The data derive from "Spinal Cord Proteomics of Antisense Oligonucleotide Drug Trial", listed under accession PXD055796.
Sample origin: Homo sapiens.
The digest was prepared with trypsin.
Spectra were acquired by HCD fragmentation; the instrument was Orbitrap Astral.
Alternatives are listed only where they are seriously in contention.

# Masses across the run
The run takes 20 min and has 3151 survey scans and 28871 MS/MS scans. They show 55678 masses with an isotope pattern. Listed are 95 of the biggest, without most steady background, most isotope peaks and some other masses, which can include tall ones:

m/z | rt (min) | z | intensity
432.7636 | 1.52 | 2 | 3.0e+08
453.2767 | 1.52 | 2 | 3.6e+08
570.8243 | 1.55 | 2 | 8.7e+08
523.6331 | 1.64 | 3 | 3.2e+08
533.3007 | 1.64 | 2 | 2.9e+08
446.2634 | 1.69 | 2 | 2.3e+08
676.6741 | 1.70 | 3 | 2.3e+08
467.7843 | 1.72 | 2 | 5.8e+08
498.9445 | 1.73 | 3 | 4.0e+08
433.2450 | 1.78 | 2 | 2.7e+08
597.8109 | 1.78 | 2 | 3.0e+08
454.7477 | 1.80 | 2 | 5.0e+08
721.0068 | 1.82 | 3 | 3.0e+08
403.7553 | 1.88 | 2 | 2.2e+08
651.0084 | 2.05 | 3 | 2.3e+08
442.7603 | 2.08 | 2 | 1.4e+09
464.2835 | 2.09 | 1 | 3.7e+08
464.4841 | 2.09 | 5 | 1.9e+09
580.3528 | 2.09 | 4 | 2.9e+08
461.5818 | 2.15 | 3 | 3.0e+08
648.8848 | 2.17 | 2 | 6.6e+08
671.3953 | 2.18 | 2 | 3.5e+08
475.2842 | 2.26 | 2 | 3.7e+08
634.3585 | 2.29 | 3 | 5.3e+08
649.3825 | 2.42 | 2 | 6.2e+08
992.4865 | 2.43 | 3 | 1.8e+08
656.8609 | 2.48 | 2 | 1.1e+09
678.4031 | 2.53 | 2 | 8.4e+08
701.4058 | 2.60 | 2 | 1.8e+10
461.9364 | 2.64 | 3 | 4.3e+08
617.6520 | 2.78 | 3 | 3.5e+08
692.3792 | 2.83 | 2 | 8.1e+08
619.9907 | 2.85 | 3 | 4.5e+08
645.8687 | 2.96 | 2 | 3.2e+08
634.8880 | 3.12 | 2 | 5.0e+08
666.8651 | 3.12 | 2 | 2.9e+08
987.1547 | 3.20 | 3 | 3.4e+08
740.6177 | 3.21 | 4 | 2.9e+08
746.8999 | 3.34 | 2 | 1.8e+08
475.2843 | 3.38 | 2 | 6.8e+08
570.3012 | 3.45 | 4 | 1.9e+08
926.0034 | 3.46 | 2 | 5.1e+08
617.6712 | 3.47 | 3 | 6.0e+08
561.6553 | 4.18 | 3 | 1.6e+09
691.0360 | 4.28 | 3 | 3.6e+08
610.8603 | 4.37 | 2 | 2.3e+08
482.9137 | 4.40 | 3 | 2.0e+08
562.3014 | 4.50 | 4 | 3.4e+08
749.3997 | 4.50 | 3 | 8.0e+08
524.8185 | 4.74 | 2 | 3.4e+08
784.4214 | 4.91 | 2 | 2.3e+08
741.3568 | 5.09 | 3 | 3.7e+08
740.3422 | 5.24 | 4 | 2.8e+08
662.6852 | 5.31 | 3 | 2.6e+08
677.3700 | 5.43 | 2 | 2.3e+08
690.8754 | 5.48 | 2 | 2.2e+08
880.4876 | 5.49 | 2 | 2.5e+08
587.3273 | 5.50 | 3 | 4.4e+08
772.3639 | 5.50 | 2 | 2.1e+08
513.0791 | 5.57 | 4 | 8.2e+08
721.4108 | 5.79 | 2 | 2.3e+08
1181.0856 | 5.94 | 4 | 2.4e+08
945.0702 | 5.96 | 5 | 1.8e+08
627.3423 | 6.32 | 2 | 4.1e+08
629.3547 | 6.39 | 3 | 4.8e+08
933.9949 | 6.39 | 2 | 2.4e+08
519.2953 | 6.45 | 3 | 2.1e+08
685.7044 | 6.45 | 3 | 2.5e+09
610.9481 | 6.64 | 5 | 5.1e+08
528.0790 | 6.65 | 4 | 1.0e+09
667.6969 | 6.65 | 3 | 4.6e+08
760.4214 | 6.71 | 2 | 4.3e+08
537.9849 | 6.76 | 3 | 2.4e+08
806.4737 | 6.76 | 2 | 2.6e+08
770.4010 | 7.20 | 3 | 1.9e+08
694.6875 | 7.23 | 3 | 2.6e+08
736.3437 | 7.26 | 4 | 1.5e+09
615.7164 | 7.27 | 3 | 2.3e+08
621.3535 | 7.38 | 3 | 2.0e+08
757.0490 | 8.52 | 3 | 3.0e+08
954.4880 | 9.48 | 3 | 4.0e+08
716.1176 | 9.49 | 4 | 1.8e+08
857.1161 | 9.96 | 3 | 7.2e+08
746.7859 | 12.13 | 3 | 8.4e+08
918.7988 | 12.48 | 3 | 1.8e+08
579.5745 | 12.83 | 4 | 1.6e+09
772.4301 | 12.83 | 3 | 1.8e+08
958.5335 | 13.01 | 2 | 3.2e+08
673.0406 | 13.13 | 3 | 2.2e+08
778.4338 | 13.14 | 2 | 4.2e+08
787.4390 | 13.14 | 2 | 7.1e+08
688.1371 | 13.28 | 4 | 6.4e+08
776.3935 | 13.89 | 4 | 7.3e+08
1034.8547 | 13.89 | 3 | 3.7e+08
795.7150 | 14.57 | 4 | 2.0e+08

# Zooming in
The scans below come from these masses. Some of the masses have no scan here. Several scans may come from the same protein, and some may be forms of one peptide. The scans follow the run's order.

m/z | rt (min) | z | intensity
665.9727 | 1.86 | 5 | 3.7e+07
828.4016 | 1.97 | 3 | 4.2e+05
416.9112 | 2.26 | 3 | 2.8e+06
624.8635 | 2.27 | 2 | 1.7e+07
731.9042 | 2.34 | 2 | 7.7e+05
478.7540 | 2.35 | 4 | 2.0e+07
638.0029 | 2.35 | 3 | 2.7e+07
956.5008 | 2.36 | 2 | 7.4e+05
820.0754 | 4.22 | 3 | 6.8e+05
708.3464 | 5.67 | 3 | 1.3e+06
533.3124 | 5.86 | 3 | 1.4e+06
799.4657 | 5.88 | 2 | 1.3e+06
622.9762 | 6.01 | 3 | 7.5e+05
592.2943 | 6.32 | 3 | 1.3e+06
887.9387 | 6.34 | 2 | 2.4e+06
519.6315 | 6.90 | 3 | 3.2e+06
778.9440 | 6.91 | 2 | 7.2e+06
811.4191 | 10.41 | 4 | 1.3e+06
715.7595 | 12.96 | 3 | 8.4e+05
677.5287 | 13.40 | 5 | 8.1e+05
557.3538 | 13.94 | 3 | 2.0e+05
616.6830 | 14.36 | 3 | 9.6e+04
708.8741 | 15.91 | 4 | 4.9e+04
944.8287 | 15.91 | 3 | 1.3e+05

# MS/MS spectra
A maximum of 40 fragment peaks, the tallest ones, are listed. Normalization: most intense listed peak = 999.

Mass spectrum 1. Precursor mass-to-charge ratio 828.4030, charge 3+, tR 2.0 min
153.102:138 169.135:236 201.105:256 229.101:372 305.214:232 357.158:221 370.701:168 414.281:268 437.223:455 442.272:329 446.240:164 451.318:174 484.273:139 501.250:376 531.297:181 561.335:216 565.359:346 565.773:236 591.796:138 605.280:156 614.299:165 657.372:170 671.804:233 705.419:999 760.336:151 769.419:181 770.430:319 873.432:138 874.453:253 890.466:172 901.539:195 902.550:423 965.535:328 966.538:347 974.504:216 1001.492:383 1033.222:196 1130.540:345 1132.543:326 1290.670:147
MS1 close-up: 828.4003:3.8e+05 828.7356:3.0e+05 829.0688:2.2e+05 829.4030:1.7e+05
Putative IDs:
1) (tmtpro)-HSQTDQEPMC(cam)PVGM(ox)NK(tmtpro) (confidence 0.99)
Marked peaks: 305.214 tag ion, 357.158 internal C(cam)PV, 370.701 b4-H2O^2, 414.281 a1, 437.223 b5^2, 442.272 b1, 451.318 y1, 501.250 b6^2, 565.359 y2, 565.773 b7^2, 614.299 b8^2, 657.372 b3, 705.419 y4-CH4SO, 769.419 y4, 873.432 b5, 901.539 y6-CH4SO, 965.535 y6, 966.538 y6 iso1, 1001.492 b6, 1130.540 b7

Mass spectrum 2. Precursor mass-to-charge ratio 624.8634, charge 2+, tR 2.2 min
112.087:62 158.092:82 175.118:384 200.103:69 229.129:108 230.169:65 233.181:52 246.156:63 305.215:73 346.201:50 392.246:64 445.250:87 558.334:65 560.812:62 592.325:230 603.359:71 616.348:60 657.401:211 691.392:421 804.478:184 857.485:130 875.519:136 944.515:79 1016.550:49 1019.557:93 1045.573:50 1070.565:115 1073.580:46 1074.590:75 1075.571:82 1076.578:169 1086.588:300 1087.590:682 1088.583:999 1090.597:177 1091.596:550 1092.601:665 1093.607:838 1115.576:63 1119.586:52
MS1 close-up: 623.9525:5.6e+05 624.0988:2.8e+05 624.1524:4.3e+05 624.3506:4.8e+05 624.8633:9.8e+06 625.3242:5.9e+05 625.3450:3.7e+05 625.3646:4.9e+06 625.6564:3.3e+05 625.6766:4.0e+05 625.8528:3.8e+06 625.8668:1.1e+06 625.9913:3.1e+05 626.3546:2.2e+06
Putative IDs:
1) (tmtpro)-SAEVIAQAR (confidence 0.99)
Marked peaks: 112.087 immonium R-NH3, 158.092 y1-NH3, 175.118 y1, 229.129 y2-NH3, 246.156 y2, 305.215 tag ion, 392.246 b1, 445.250 y4, 558.334 y5, 592.325 b3, 616.348 parent-NH3^2, 657.401 y6, 691.392 b4, 804.478 b5, 857.485 y8, 875.519 b6

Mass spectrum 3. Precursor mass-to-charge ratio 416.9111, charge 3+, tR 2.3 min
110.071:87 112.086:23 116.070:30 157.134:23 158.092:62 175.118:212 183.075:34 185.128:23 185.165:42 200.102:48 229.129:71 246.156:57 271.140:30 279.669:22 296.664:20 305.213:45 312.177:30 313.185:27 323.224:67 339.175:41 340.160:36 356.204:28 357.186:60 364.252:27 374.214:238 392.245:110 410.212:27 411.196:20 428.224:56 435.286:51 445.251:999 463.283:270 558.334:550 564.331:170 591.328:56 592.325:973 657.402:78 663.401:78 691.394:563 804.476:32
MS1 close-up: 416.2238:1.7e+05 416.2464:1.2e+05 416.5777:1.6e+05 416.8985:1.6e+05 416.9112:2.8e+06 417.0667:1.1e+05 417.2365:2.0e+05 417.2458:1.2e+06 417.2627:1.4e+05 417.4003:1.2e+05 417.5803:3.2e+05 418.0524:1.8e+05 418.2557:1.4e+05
Same neutral mass as scan 2, in a different charge state and at about the same time. Shared peaks include that scan's b3, b4, b5, y1, y2, y4, y5 and y6.
Putative IDs:
1) (tmtpro)-SAEVIAQAR (confidence 0.99)
Marked peaks: 112.086 immonium R-NH3, 157.134 internal IA-CO, 158.092 y1-NH3, 175.118 y1, 185.128 internal IA, 200.102 internal AQ, 229.129 y2-NH3, 246.156 y2, 271.140 internal AQA, 279.669 y5^2, 305.213 tag ion, 313.185 internal IAQ, 356.204 y3-H2O, 357.186 y3-NH3, 364.252 a1, 374.214 y3, 392.245 b1, 428.224 y4-NH3, 435.286 a2, 445.251 y4, 463.283 b2, 558.334 y5, 564.331 a3, 592.325 b3, 657.402 y6, 663.401 a4, 691.394 b4, 804.476 b5

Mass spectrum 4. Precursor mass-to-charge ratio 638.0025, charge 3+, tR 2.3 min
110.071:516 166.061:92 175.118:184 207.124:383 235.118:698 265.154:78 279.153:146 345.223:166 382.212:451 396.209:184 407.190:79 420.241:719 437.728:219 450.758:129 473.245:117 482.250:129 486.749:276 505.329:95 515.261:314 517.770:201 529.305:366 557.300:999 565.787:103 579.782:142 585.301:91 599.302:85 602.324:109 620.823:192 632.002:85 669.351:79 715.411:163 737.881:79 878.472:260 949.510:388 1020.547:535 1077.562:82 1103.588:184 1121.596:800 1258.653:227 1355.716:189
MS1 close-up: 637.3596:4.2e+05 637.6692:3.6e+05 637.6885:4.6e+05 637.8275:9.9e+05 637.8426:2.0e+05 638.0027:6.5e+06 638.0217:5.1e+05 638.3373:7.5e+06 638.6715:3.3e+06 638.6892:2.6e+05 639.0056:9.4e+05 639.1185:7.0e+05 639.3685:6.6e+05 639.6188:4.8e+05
Putative IDs:
1) (tmtpro)-DHPHTAAYLQELGR (confidence 0.99)
Marked peaks: 110.071 immonium H, 175.118 y1, 207.124 internal HP-CO, 235.118 internal HP, 279.153 b2^2, 345.223 y3, 396.209 b4^2, 407.190 internal TAAY, 420.241 b1, 437.728 b5-H2O^2, 473.245 b6-H2O^2, 482.250 b6^2, 517.770 b7^2, 529.305 a2, 557.300 b2, 585.301 y5-NH3, 599.302 b8^2, 602.324 y5, 620.823 y11-H2O^2, 632.002 parent-H2O^3, 669.351 y12-H2O^2, 715.411 y6, 737.881 y13-H2O^2, 878.472 y7, 949.510 y8, 1020.547 y9, 1103.588 y10-H2O, 1121.596 y10, 1258.653 y11, 1355.716 y12

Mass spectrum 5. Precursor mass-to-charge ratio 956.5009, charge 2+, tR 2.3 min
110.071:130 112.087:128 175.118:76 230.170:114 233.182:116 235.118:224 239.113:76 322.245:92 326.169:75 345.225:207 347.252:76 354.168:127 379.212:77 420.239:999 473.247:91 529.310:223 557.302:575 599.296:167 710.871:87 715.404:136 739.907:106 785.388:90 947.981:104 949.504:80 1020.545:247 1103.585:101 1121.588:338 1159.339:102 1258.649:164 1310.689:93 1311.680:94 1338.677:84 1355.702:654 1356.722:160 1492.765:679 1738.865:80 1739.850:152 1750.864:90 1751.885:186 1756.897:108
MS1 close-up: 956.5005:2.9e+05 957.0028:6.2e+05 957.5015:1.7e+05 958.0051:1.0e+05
Same neutral mass as scan 4, at another charge and at about the same time. Shared peaks include scan 4's y1, y3, y6, y8, y9, y10, y11 and y12.
Putative IDs:
1) (tmtpro)-DHPHTAAYLQELGR (confidence 0.99)
Marked peaks: 110.071 immonium H, 112.087 immonium R-NH3, 175.118 y1, 235.118 internal HP, 239.113 internal HT, 345.225 y3, 420.239 b1, 529.310 a2, 557.302 b2, 599.296 b8^2, 710.871 b10-H2O^2, 715.404 y6, 947.981 parent-NH3^2, 949.504 y8, 1020.545 y9, 1103.585 y10-H2O, 1121.588 y10, 1258.649 y11, 1310.689 b9, 1338.677 y12-NH3, 1355.702 y12, 1492.765 y13

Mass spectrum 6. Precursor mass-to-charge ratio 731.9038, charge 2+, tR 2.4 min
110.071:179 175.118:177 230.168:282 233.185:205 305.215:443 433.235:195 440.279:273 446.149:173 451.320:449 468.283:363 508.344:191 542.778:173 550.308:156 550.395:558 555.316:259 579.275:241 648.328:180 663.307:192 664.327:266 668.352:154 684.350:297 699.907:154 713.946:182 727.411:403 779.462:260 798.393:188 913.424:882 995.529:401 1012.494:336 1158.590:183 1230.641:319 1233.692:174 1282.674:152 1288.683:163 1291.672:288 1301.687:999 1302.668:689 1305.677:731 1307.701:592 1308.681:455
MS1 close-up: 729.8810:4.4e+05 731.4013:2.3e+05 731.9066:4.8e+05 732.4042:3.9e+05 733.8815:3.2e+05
Putative IDs:
1) (tmtpro)-YSENDVK(tmtpro) (confidence 0.99)
Marked peaks: 305.215 tag ion, 440.279 a1, 446.149 internal SEND, 451.320 y1, 468.283 b1, 550.395 y2, 555.316 b2, 684.350 b3, 779.462 y4, 798.393 b4, 913.424 b5, 995.529 y6, 1012.494 b6

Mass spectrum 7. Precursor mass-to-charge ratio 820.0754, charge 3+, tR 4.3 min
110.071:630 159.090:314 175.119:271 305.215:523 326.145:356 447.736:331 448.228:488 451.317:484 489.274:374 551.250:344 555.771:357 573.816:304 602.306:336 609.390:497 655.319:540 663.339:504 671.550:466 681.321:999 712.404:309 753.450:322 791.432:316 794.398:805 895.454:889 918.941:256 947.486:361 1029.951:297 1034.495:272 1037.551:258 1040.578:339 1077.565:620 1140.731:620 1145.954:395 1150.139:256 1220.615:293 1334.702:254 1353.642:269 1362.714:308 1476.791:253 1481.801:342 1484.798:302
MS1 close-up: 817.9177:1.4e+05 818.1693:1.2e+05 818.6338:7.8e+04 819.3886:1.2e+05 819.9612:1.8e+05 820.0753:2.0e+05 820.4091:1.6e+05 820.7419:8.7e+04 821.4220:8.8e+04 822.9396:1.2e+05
Putative IDs:
1) (tmtpro)-C(cam)SELTQSQASLQSASSVGSAR (confidence 0.90)
Marked peaks: 175.119 y1, 305.215 tag ion, 489.274 y5, 602.306 y13-NH3^2, 663.339 y7, 681.321 b3, 794.398 b4, 895.454 b5, 1220.615 y13

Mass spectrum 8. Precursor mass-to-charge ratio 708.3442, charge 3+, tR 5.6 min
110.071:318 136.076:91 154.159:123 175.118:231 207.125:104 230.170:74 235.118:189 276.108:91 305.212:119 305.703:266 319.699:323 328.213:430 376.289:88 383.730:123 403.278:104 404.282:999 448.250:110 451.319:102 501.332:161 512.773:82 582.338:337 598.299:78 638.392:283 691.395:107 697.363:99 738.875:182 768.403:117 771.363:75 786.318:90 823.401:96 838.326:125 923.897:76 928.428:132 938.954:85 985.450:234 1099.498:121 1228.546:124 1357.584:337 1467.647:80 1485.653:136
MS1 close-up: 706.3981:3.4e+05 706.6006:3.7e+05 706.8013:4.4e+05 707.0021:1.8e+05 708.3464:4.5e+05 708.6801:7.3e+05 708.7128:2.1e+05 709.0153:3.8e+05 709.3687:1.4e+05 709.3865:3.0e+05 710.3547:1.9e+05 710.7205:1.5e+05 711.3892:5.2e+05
Putative IDs:
1) (tmtpro)-VPHQEENGC(cam)ADFFIR (confidence 0.99)
Marked peaks: 110.071 immonium H, 175.118 y1, 207.125 internal PH-CO, 235.118 internal PH, 305.212 tag ion, 319.699 b3^2, 376.289 a1, 383.730 b4^2, 404.282 b1, 448.250 b5^2, 501.332 b2, 512.773 b6^2, 582.338 y4, 598.299 b8^2, 638.392 b3, 697.363 y5, 768.403 y6, 771.363 b11^2, 928.428 y7, 985.450 y8, 1099.498 y9, 1228.546 y10, 1357.584 y11, 1467.647 y12-H2O, 1485.653 y12

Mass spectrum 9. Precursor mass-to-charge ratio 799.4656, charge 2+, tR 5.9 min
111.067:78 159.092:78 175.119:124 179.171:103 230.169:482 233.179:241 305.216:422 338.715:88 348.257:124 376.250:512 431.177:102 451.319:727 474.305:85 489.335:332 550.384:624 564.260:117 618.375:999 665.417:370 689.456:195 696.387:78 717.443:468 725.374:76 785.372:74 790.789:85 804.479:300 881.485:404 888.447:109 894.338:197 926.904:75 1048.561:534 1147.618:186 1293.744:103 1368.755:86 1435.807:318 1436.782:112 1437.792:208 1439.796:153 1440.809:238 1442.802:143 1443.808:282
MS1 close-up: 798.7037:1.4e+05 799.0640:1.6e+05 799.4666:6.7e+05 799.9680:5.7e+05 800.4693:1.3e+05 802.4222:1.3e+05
Putative IDs:
1) (tmtpro)-ALEVSEDVK(tmtpro) (confidence 0.99)
Marked peaks: 305.216 tag ion, 348.257 a1, 376.250 b1, 431.177 internal VSED, 451.319 y1, 489.335 b2, 550.384 y2, 618.375 b3, 665.417 y3, 717.443 b4, 804.479 b5, 881.485 y5, 1048.561 b7, 1147.618 b8

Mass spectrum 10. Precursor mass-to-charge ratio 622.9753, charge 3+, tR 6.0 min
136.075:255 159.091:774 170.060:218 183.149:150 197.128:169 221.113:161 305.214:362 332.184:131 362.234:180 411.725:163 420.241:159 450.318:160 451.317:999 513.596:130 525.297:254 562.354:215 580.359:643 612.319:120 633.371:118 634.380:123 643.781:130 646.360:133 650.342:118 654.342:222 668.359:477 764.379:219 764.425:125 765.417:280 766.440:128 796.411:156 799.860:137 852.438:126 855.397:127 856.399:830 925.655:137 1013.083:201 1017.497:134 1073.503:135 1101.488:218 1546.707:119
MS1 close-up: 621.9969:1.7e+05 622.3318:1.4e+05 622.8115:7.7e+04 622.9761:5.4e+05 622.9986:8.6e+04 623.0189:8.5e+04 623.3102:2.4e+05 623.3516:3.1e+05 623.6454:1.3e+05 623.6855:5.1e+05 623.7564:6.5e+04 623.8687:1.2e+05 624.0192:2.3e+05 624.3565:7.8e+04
Putative IDs:
1) (tmtpro)-GYESDMNWEK(tmtpro) (confidence 0.99)
Marked peaks: 136.075 immonium Y, 159.091 immonium W, 305.214 tag ion, 362.234 b1, 451.317 y1, 525.297 b2, 562.354 y2-H2O, 580.359 y2, 654.342 b3, 766.440 y3, 856.399 b5, 1101.488 b7

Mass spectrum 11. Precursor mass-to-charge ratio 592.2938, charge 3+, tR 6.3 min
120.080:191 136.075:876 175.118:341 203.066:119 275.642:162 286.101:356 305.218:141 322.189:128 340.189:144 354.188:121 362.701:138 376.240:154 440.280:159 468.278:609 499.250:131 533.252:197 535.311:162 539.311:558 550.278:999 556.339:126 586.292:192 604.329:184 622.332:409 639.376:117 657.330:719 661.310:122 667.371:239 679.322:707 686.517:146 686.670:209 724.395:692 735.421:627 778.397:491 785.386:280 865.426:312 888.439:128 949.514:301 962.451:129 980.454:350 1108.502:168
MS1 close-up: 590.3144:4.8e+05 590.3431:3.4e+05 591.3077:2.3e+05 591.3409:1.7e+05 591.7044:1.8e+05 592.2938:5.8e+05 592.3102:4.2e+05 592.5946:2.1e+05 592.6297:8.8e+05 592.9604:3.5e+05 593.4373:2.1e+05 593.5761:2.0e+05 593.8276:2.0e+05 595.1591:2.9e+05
Putative IDs:
1) (tmtpro)-YAQGADSVEPMFR (confidence 0.99)
Marked peaks: 120.080 immonium F, 136.075 immonium Y, 175.118 y1, 203.066 internal DS, 275.642 y4^2, 322.189 y2, 440.280 a1, 468.278 b1, 533.252 y4-NH3, 539.311 b2, 550.278 y4, 586.292 parent-H2O^3, 639.376 a3, 661.310 y5-H2O, 667.371 b3, 679.322 y5, 724.395 b4, 778.397 y6, 865.426 y7, 962.451 y8-H2O, 980.454 y8, 1108.502 y10

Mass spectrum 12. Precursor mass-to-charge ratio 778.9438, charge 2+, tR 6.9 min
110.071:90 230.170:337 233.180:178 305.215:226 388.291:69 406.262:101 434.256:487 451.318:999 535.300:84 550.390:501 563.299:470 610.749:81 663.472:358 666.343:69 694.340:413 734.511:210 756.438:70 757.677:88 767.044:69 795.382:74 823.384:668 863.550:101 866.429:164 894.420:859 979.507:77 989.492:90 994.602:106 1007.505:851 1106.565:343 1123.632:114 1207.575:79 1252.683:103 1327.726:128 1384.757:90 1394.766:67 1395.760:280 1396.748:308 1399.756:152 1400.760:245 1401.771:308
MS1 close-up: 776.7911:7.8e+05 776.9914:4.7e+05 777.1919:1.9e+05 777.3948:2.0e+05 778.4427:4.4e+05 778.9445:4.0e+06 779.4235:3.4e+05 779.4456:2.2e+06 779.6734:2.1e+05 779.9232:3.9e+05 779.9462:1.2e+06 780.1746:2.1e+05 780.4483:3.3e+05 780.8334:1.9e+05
Putative IDs:
1) (tmtpro)-EEMEALVK(tmtpro) (confidence 0.99)
Marked peaks: 305.215 tag ion, 406.262 a1, 434.256 b1, 451.318 y1, 535.300 a2, 550.390 y2, 563.299 b2, 663.472 y3, 666.343 a3, 694.340 b3, 734.511 y4, 795.382 a4, 823.384 b4, 863.550 y5, 866.429 a5, 894.420 b5, 979.507 a6, 989.492 b6-H2O, 994.602 y6, 1007.505 b6, 1106.565 b7, 1123.632 y7

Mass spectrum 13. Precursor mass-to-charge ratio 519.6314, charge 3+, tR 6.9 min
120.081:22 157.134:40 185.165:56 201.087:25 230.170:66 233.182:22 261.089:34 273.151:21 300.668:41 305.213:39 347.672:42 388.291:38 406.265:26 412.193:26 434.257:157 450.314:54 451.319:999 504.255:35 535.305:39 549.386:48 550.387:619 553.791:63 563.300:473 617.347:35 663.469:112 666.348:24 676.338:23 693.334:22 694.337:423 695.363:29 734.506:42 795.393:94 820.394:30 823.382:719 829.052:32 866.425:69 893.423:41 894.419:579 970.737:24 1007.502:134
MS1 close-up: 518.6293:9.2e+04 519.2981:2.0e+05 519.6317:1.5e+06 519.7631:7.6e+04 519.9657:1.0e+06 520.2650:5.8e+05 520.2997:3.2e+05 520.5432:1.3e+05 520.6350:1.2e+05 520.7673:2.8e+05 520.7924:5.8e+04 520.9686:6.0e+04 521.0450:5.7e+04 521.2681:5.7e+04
The same neutral mass as scan 12, at another charge and at about the same time. The peaks in common include scan 12's b3, b4, b5, b6, y1, y2, y3 and y4.
Putative IDs:
1) (tmtpro)-EEMEALVK(tmtpro) (confidence 0.99)
Marked peaks: 201.087 internal EA, 261.089 internal EM, 305.213 tag ion, 406.265 a1, 434.257 b1, 451.319 y1, 535.305 a2, 550.387 y2, 563.300 b2, 663.469 y3, 666.348 a3, 694.337 b3, 734.506 y4, 823.382 b4, 866.425 a5, 894.419 b5, 1007.502 b6

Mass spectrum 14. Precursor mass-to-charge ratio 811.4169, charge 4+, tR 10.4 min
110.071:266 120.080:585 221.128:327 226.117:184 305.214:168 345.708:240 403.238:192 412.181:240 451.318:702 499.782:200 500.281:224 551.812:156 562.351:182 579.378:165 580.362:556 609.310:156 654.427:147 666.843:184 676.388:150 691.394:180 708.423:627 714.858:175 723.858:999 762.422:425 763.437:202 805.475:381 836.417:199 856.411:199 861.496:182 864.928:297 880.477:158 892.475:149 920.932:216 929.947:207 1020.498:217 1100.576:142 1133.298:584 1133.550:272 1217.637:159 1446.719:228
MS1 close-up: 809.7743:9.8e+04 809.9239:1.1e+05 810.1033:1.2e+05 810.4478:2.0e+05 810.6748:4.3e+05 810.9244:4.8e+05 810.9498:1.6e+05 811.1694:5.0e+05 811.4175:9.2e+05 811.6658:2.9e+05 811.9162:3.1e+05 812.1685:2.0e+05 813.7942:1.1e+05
Putative IDs:
1) (tmtpro)-VLHYGDLDDNPQGEVTFESLQEK(tmtpro) at M+1 (confidence 0.90)
Marked peaks: 110.071 immonium H, 120.080 immonium F, 226.117 internal PQ, 305.214 tag ion, 345.708 y3-H2O^2, 412.181 internal PQGE, 451.318 y1, 551.812 b7^2, 562.351 y2-H2O, 580.362 y2, 654.427 b3, 666.843 b9^2, 691.394 y3-NH3, 708.423 y3, 714.858 b10-H2O^2, 723.858 b10^2, 836.417 b12^2, 856.411 b13-NH3^2, 864.928 b13^2, 920.932 b14-NH3^2, 1020.498 b16-H2O^2, 1217.637 b8, 1446.719 b10

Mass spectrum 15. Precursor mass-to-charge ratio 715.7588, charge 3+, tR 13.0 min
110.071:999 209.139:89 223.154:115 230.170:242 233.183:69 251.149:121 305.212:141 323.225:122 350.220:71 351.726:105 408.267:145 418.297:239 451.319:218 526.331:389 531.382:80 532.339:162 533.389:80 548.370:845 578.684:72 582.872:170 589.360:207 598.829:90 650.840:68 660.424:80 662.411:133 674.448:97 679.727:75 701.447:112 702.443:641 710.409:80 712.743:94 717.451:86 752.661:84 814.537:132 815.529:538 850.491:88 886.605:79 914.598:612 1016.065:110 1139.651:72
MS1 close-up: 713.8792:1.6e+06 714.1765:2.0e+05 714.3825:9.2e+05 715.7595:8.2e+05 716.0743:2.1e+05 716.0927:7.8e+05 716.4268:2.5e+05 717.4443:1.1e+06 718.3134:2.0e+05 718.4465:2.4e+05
Putative IDs:
1) (tmtpro)-NLGLLVHLMTSNPK(tmtpro) (confidence 0.98)
Marked peaks: 110.071 immonium H, 223.154 internal HL-CO, 251.149 internal HL, 305.212 tag ion, 451.319 y1, 526.331 b7^2, 532.339 b2, 548.370 y2, 582.872 b8^2, 589.360 b3, 662.411 y3, 674.448 a4, 702.443 b4, 815.529 b5, 850.491 y5, 886.605 a6, 914.598 b6

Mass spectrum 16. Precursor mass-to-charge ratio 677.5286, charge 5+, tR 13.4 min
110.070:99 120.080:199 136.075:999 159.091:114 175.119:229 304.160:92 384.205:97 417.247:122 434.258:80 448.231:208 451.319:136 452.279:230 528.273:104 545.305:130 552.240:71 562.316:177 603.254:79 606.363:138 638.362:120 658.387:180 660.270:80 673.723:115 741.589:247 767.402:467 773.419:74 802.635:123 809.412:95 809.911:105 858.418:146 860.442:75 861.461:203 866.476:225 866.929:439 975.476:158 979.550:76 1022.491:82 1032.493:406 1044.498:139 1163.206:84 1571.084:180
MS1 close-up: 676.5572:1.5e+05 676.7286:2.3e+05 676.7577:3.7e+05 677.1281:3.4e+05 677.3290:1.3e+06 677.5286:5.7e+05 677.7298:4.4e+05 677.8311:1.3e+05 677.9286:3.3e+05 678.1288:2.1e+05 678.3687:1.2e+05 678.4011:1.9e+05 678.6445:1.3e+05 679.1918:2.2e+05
Putative IDs:
1) (tmtpro)-FWEVISDEHGIDPSGNYVGDSDLQLER at M+2 (confidence 0.99)
Marked peaks: 110.070 immonium H, 120.080 immonium F, 136.075 immonium Y, 159.091 immonium W, 175.119 y1, 304.160 y2, 417.247 y3, 452.279 b1, 528.273 y4-NH3, 545.305 y4, 638.362 b2, 658.387 y5, 673.723 parent-NH3^5, 767.402 b3, 773.419 y6, 809.412 b11^2, 809.911 b11^2 iso1, 860.442 y7, 866.476 b4, 866.929 b12^2, 975.476 y8, 979.550 b5, 1032.493 y9, 1044.498 b16^2

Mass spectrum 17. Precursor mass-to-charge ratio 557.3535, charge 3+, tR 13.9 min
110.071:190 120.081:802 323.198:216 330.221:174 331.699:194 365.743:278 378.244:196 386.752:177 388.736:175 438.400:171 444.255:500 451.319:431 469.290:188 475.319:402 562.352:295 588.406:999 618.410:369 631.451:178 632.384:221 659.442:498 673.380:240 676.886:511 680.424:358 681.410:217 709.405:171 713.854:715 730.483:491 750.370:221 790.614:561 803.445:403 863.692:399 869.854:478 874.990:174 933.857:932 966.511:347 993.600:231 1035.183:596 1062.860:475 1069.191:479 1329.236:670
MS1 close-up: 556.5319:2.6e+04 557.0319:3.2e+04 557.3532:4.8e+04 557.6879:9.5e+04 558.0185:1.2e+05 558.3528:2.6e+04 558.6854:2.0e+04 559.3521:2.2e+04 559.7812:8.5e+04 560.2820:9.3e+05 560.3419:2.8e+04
Putative IDs:
1) (tmtpro)-GILAAFLTQK(tmtpro) (confidence 0.99)
Marked peaks: 120.081 immonium F, 451.319 y1, 475.319 b2, 562.352 y2-NH3, 588.406 b3, 631.451 a4, 659.442 b4, 680.424 y3, 730.483 b5, 993.600 y6-H2O

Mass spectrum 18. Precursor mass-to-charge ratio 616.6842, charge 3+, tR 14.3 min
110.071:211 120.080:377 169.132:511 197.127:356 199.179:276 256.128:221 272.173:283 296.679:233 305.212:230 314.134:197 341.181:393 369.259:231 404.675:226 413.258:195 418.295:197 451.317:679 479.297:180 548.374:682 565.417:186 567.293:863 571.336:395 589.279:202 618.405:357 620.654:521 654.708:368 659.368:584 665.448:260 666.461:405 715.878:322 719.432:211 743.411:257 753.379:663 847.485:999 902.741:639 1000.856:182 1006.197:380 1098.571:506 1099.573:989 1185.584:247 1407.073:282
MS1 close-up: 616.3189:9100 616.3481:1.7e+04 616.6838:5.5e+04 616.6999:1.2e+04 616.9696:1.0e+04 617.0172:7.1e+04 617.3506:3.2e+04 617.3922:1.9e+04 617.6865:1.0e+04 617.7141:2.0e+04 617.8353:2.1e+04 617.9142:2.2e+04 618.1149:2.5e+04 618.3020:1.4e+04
Putative IDs:
1) (tmtpro)-MMWFSPVTLK(tmtpro) (confidence 0.90)
Marked peaks: 120.080 immonium F, 305.212 tag ion, 451.317 y1, 567.293 b2, 665.448 y3, 753.379 b3

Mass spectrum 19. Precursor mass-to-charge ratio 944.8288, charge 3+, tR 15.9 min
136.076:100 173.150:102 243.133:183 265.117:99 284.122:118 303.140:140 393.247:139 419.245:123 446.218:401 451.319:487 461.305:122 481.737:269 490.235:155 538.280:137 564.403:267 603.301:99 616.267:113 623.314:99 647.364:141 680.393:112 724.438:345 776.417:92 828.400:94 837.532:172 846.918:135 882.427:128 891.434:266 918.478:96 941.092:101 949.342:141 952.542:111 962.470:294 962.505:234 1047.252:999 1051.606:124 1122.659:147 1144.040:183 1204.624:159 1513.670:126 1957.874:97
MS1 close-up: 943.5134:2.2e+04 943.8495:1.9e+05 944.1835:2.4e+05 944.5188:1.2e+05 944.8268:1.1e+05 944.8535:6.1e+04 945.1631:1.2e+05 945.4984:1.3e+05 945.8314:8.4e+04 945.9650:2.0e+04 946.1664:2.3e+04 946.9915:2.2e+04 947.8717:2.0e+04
Putative IDs:
1) (tmtpro)-ENVEDAIELYTEAVDLC(cam)LK(tmtpro) (confidence 0.99)
Marked peaks: 136.076 immonium Y, 451.319 y1, 564.403 y2, 647.364 b3, 724.438 y3, 776.417 b4, 837.532 y4, 891.434 b5, 952.542 y5, 962.470 b6, 962.505 y14-H2O^2, 1051.606 y6, 1122.659 y7, 1204.624 b8

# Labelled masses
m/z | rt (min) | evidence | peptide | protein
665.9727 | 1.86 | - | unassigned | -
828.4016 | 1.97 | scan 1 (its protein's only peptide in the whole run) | (tmtpro)-HSQTDQEPMC(cam)PVGM(ox)NK(tmtpro) | COL4A2 (rests on one peptide)
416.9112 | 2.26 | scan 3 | (tmtpro)-SAEVIAQAR | DPYSL2
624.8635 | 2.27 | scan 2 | (tmtpro)-SAEVIAQAR | DPYSL2
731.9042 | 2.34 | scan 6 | (tmtpro)-YSENDVK(tmtpro) | CAPN7
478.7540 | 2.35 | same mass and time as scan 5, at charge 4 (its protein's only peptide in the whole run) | (tmtpro)-DHPHTAAYLQELGR | PTRHD1 (rests on one peptide)
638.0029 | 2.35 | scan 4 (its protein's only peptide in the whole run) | (tmtpro)-DHPHTAAYLQELGR | PTRHD1 (rests on one peptide)
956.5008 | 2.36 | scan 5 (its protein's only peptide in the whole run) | (tmtpro)-DHPHTAAYLQELGR | PTRHD1 (rests on one peptide)
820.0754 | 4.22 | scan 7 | (tmtpro)-C(cam)SELTQSQASLQSASSVGSAR | ABCA2
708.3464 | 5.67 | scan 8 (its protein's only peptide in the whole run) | (tmtpro)-VPHQEENGC(cam)ADFFIR | SPRED1 (rests on one peptide)
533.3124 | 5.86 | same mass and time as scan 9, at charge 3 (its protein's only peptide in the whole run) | (tmtpro)-ALEVSEDVK(tmtpro) | MAGED2 (rests on one peptide)
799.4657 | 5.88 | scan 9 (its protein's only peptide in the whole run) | (tmtpro)-ALEVSEDVK(tmtpro) | MAGED2 (rests on one peptide)
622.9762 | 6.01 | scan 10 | (tmtpro)-GYESDMNWEK(tmtpro) | AOX1
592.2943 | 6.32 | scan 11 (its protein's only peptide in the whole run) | (tmtpro)-YAQGADSVEPMFR | AGO3 (or a close relative) (rests on one peptide)
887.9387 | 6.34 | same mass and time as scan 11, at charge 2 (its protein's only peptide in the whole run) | (tmtpro)-YAQGADSVEPMFR | AGO3 (or a close relative) (rests on one peptide)
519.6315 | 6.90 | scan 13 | (tmtpro)-EEMEALVK(tmtpro) | DPYSL2
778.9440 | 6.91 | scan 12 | (tmtpro)-EEMEALVK(tmtpro) | DPYSL2
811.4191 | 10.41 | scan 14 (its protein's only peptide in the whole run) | (tmtpro)-VLHYGDLDDNPQGEVTFESLQEK(tmtpro) at M+1 | ELMO2 (rests on one peptide)
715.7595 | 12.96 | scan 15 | (tmtpro)-NLGLLVHLMTSNPK(tmtpro) | ABCA2
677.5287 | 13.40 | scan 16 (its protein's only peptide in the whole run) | (tmtpro)-FWEVISDEHGIDPSGNYVGDSDLQLER at M+2 | TUBB3 (rests on one peptide)
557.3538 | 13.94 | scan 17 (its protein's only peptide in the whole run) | (tmtpro)-GILAAFLTQK(tmtpro) | UGGT2 (rests on one peptide)
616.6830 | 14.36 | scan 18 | (tmtpro)-MMWFSPVTLK(tmtpro) | AOX1
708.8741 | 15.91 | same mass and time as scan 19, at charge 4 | (tmtpro)-ENVEDAIELYTEAVDLC(cam)LK(tmtpro) | CAPN7
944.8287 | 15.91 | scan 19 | (tmtpro)-ENVEDAIELYTEAVDLC(cam)LK(tmtpro) | CAPN7

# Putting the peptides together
- Scans 2, 3, 12 and 13: 2 peptides of Dihydropyrimidinase-related protein 2 (DPYSL2, Q16555). These scans cover residues 150-157 and 260-268 of its 572 residues.
- Scans 6 and 19: 2 peptides of Calpain-7 (CAPN7, Q9Y6W3). These scans cover residues 104-122 and 489-495 of its 813 residues.
- Scans 7 and 15: 2 peptides of ATP-binding cassette sub-family A member 2 (ABCA2, Q9BZC7). These scans cover residues 445-458 and 1362-1382 of its 2435 residues.
- Scans 10 and 18: 2 peptides of Aldehyde oxidase (AOX1, Q06278). These scans cover residues 241-250 and 1144-1153 of its 1338 residues.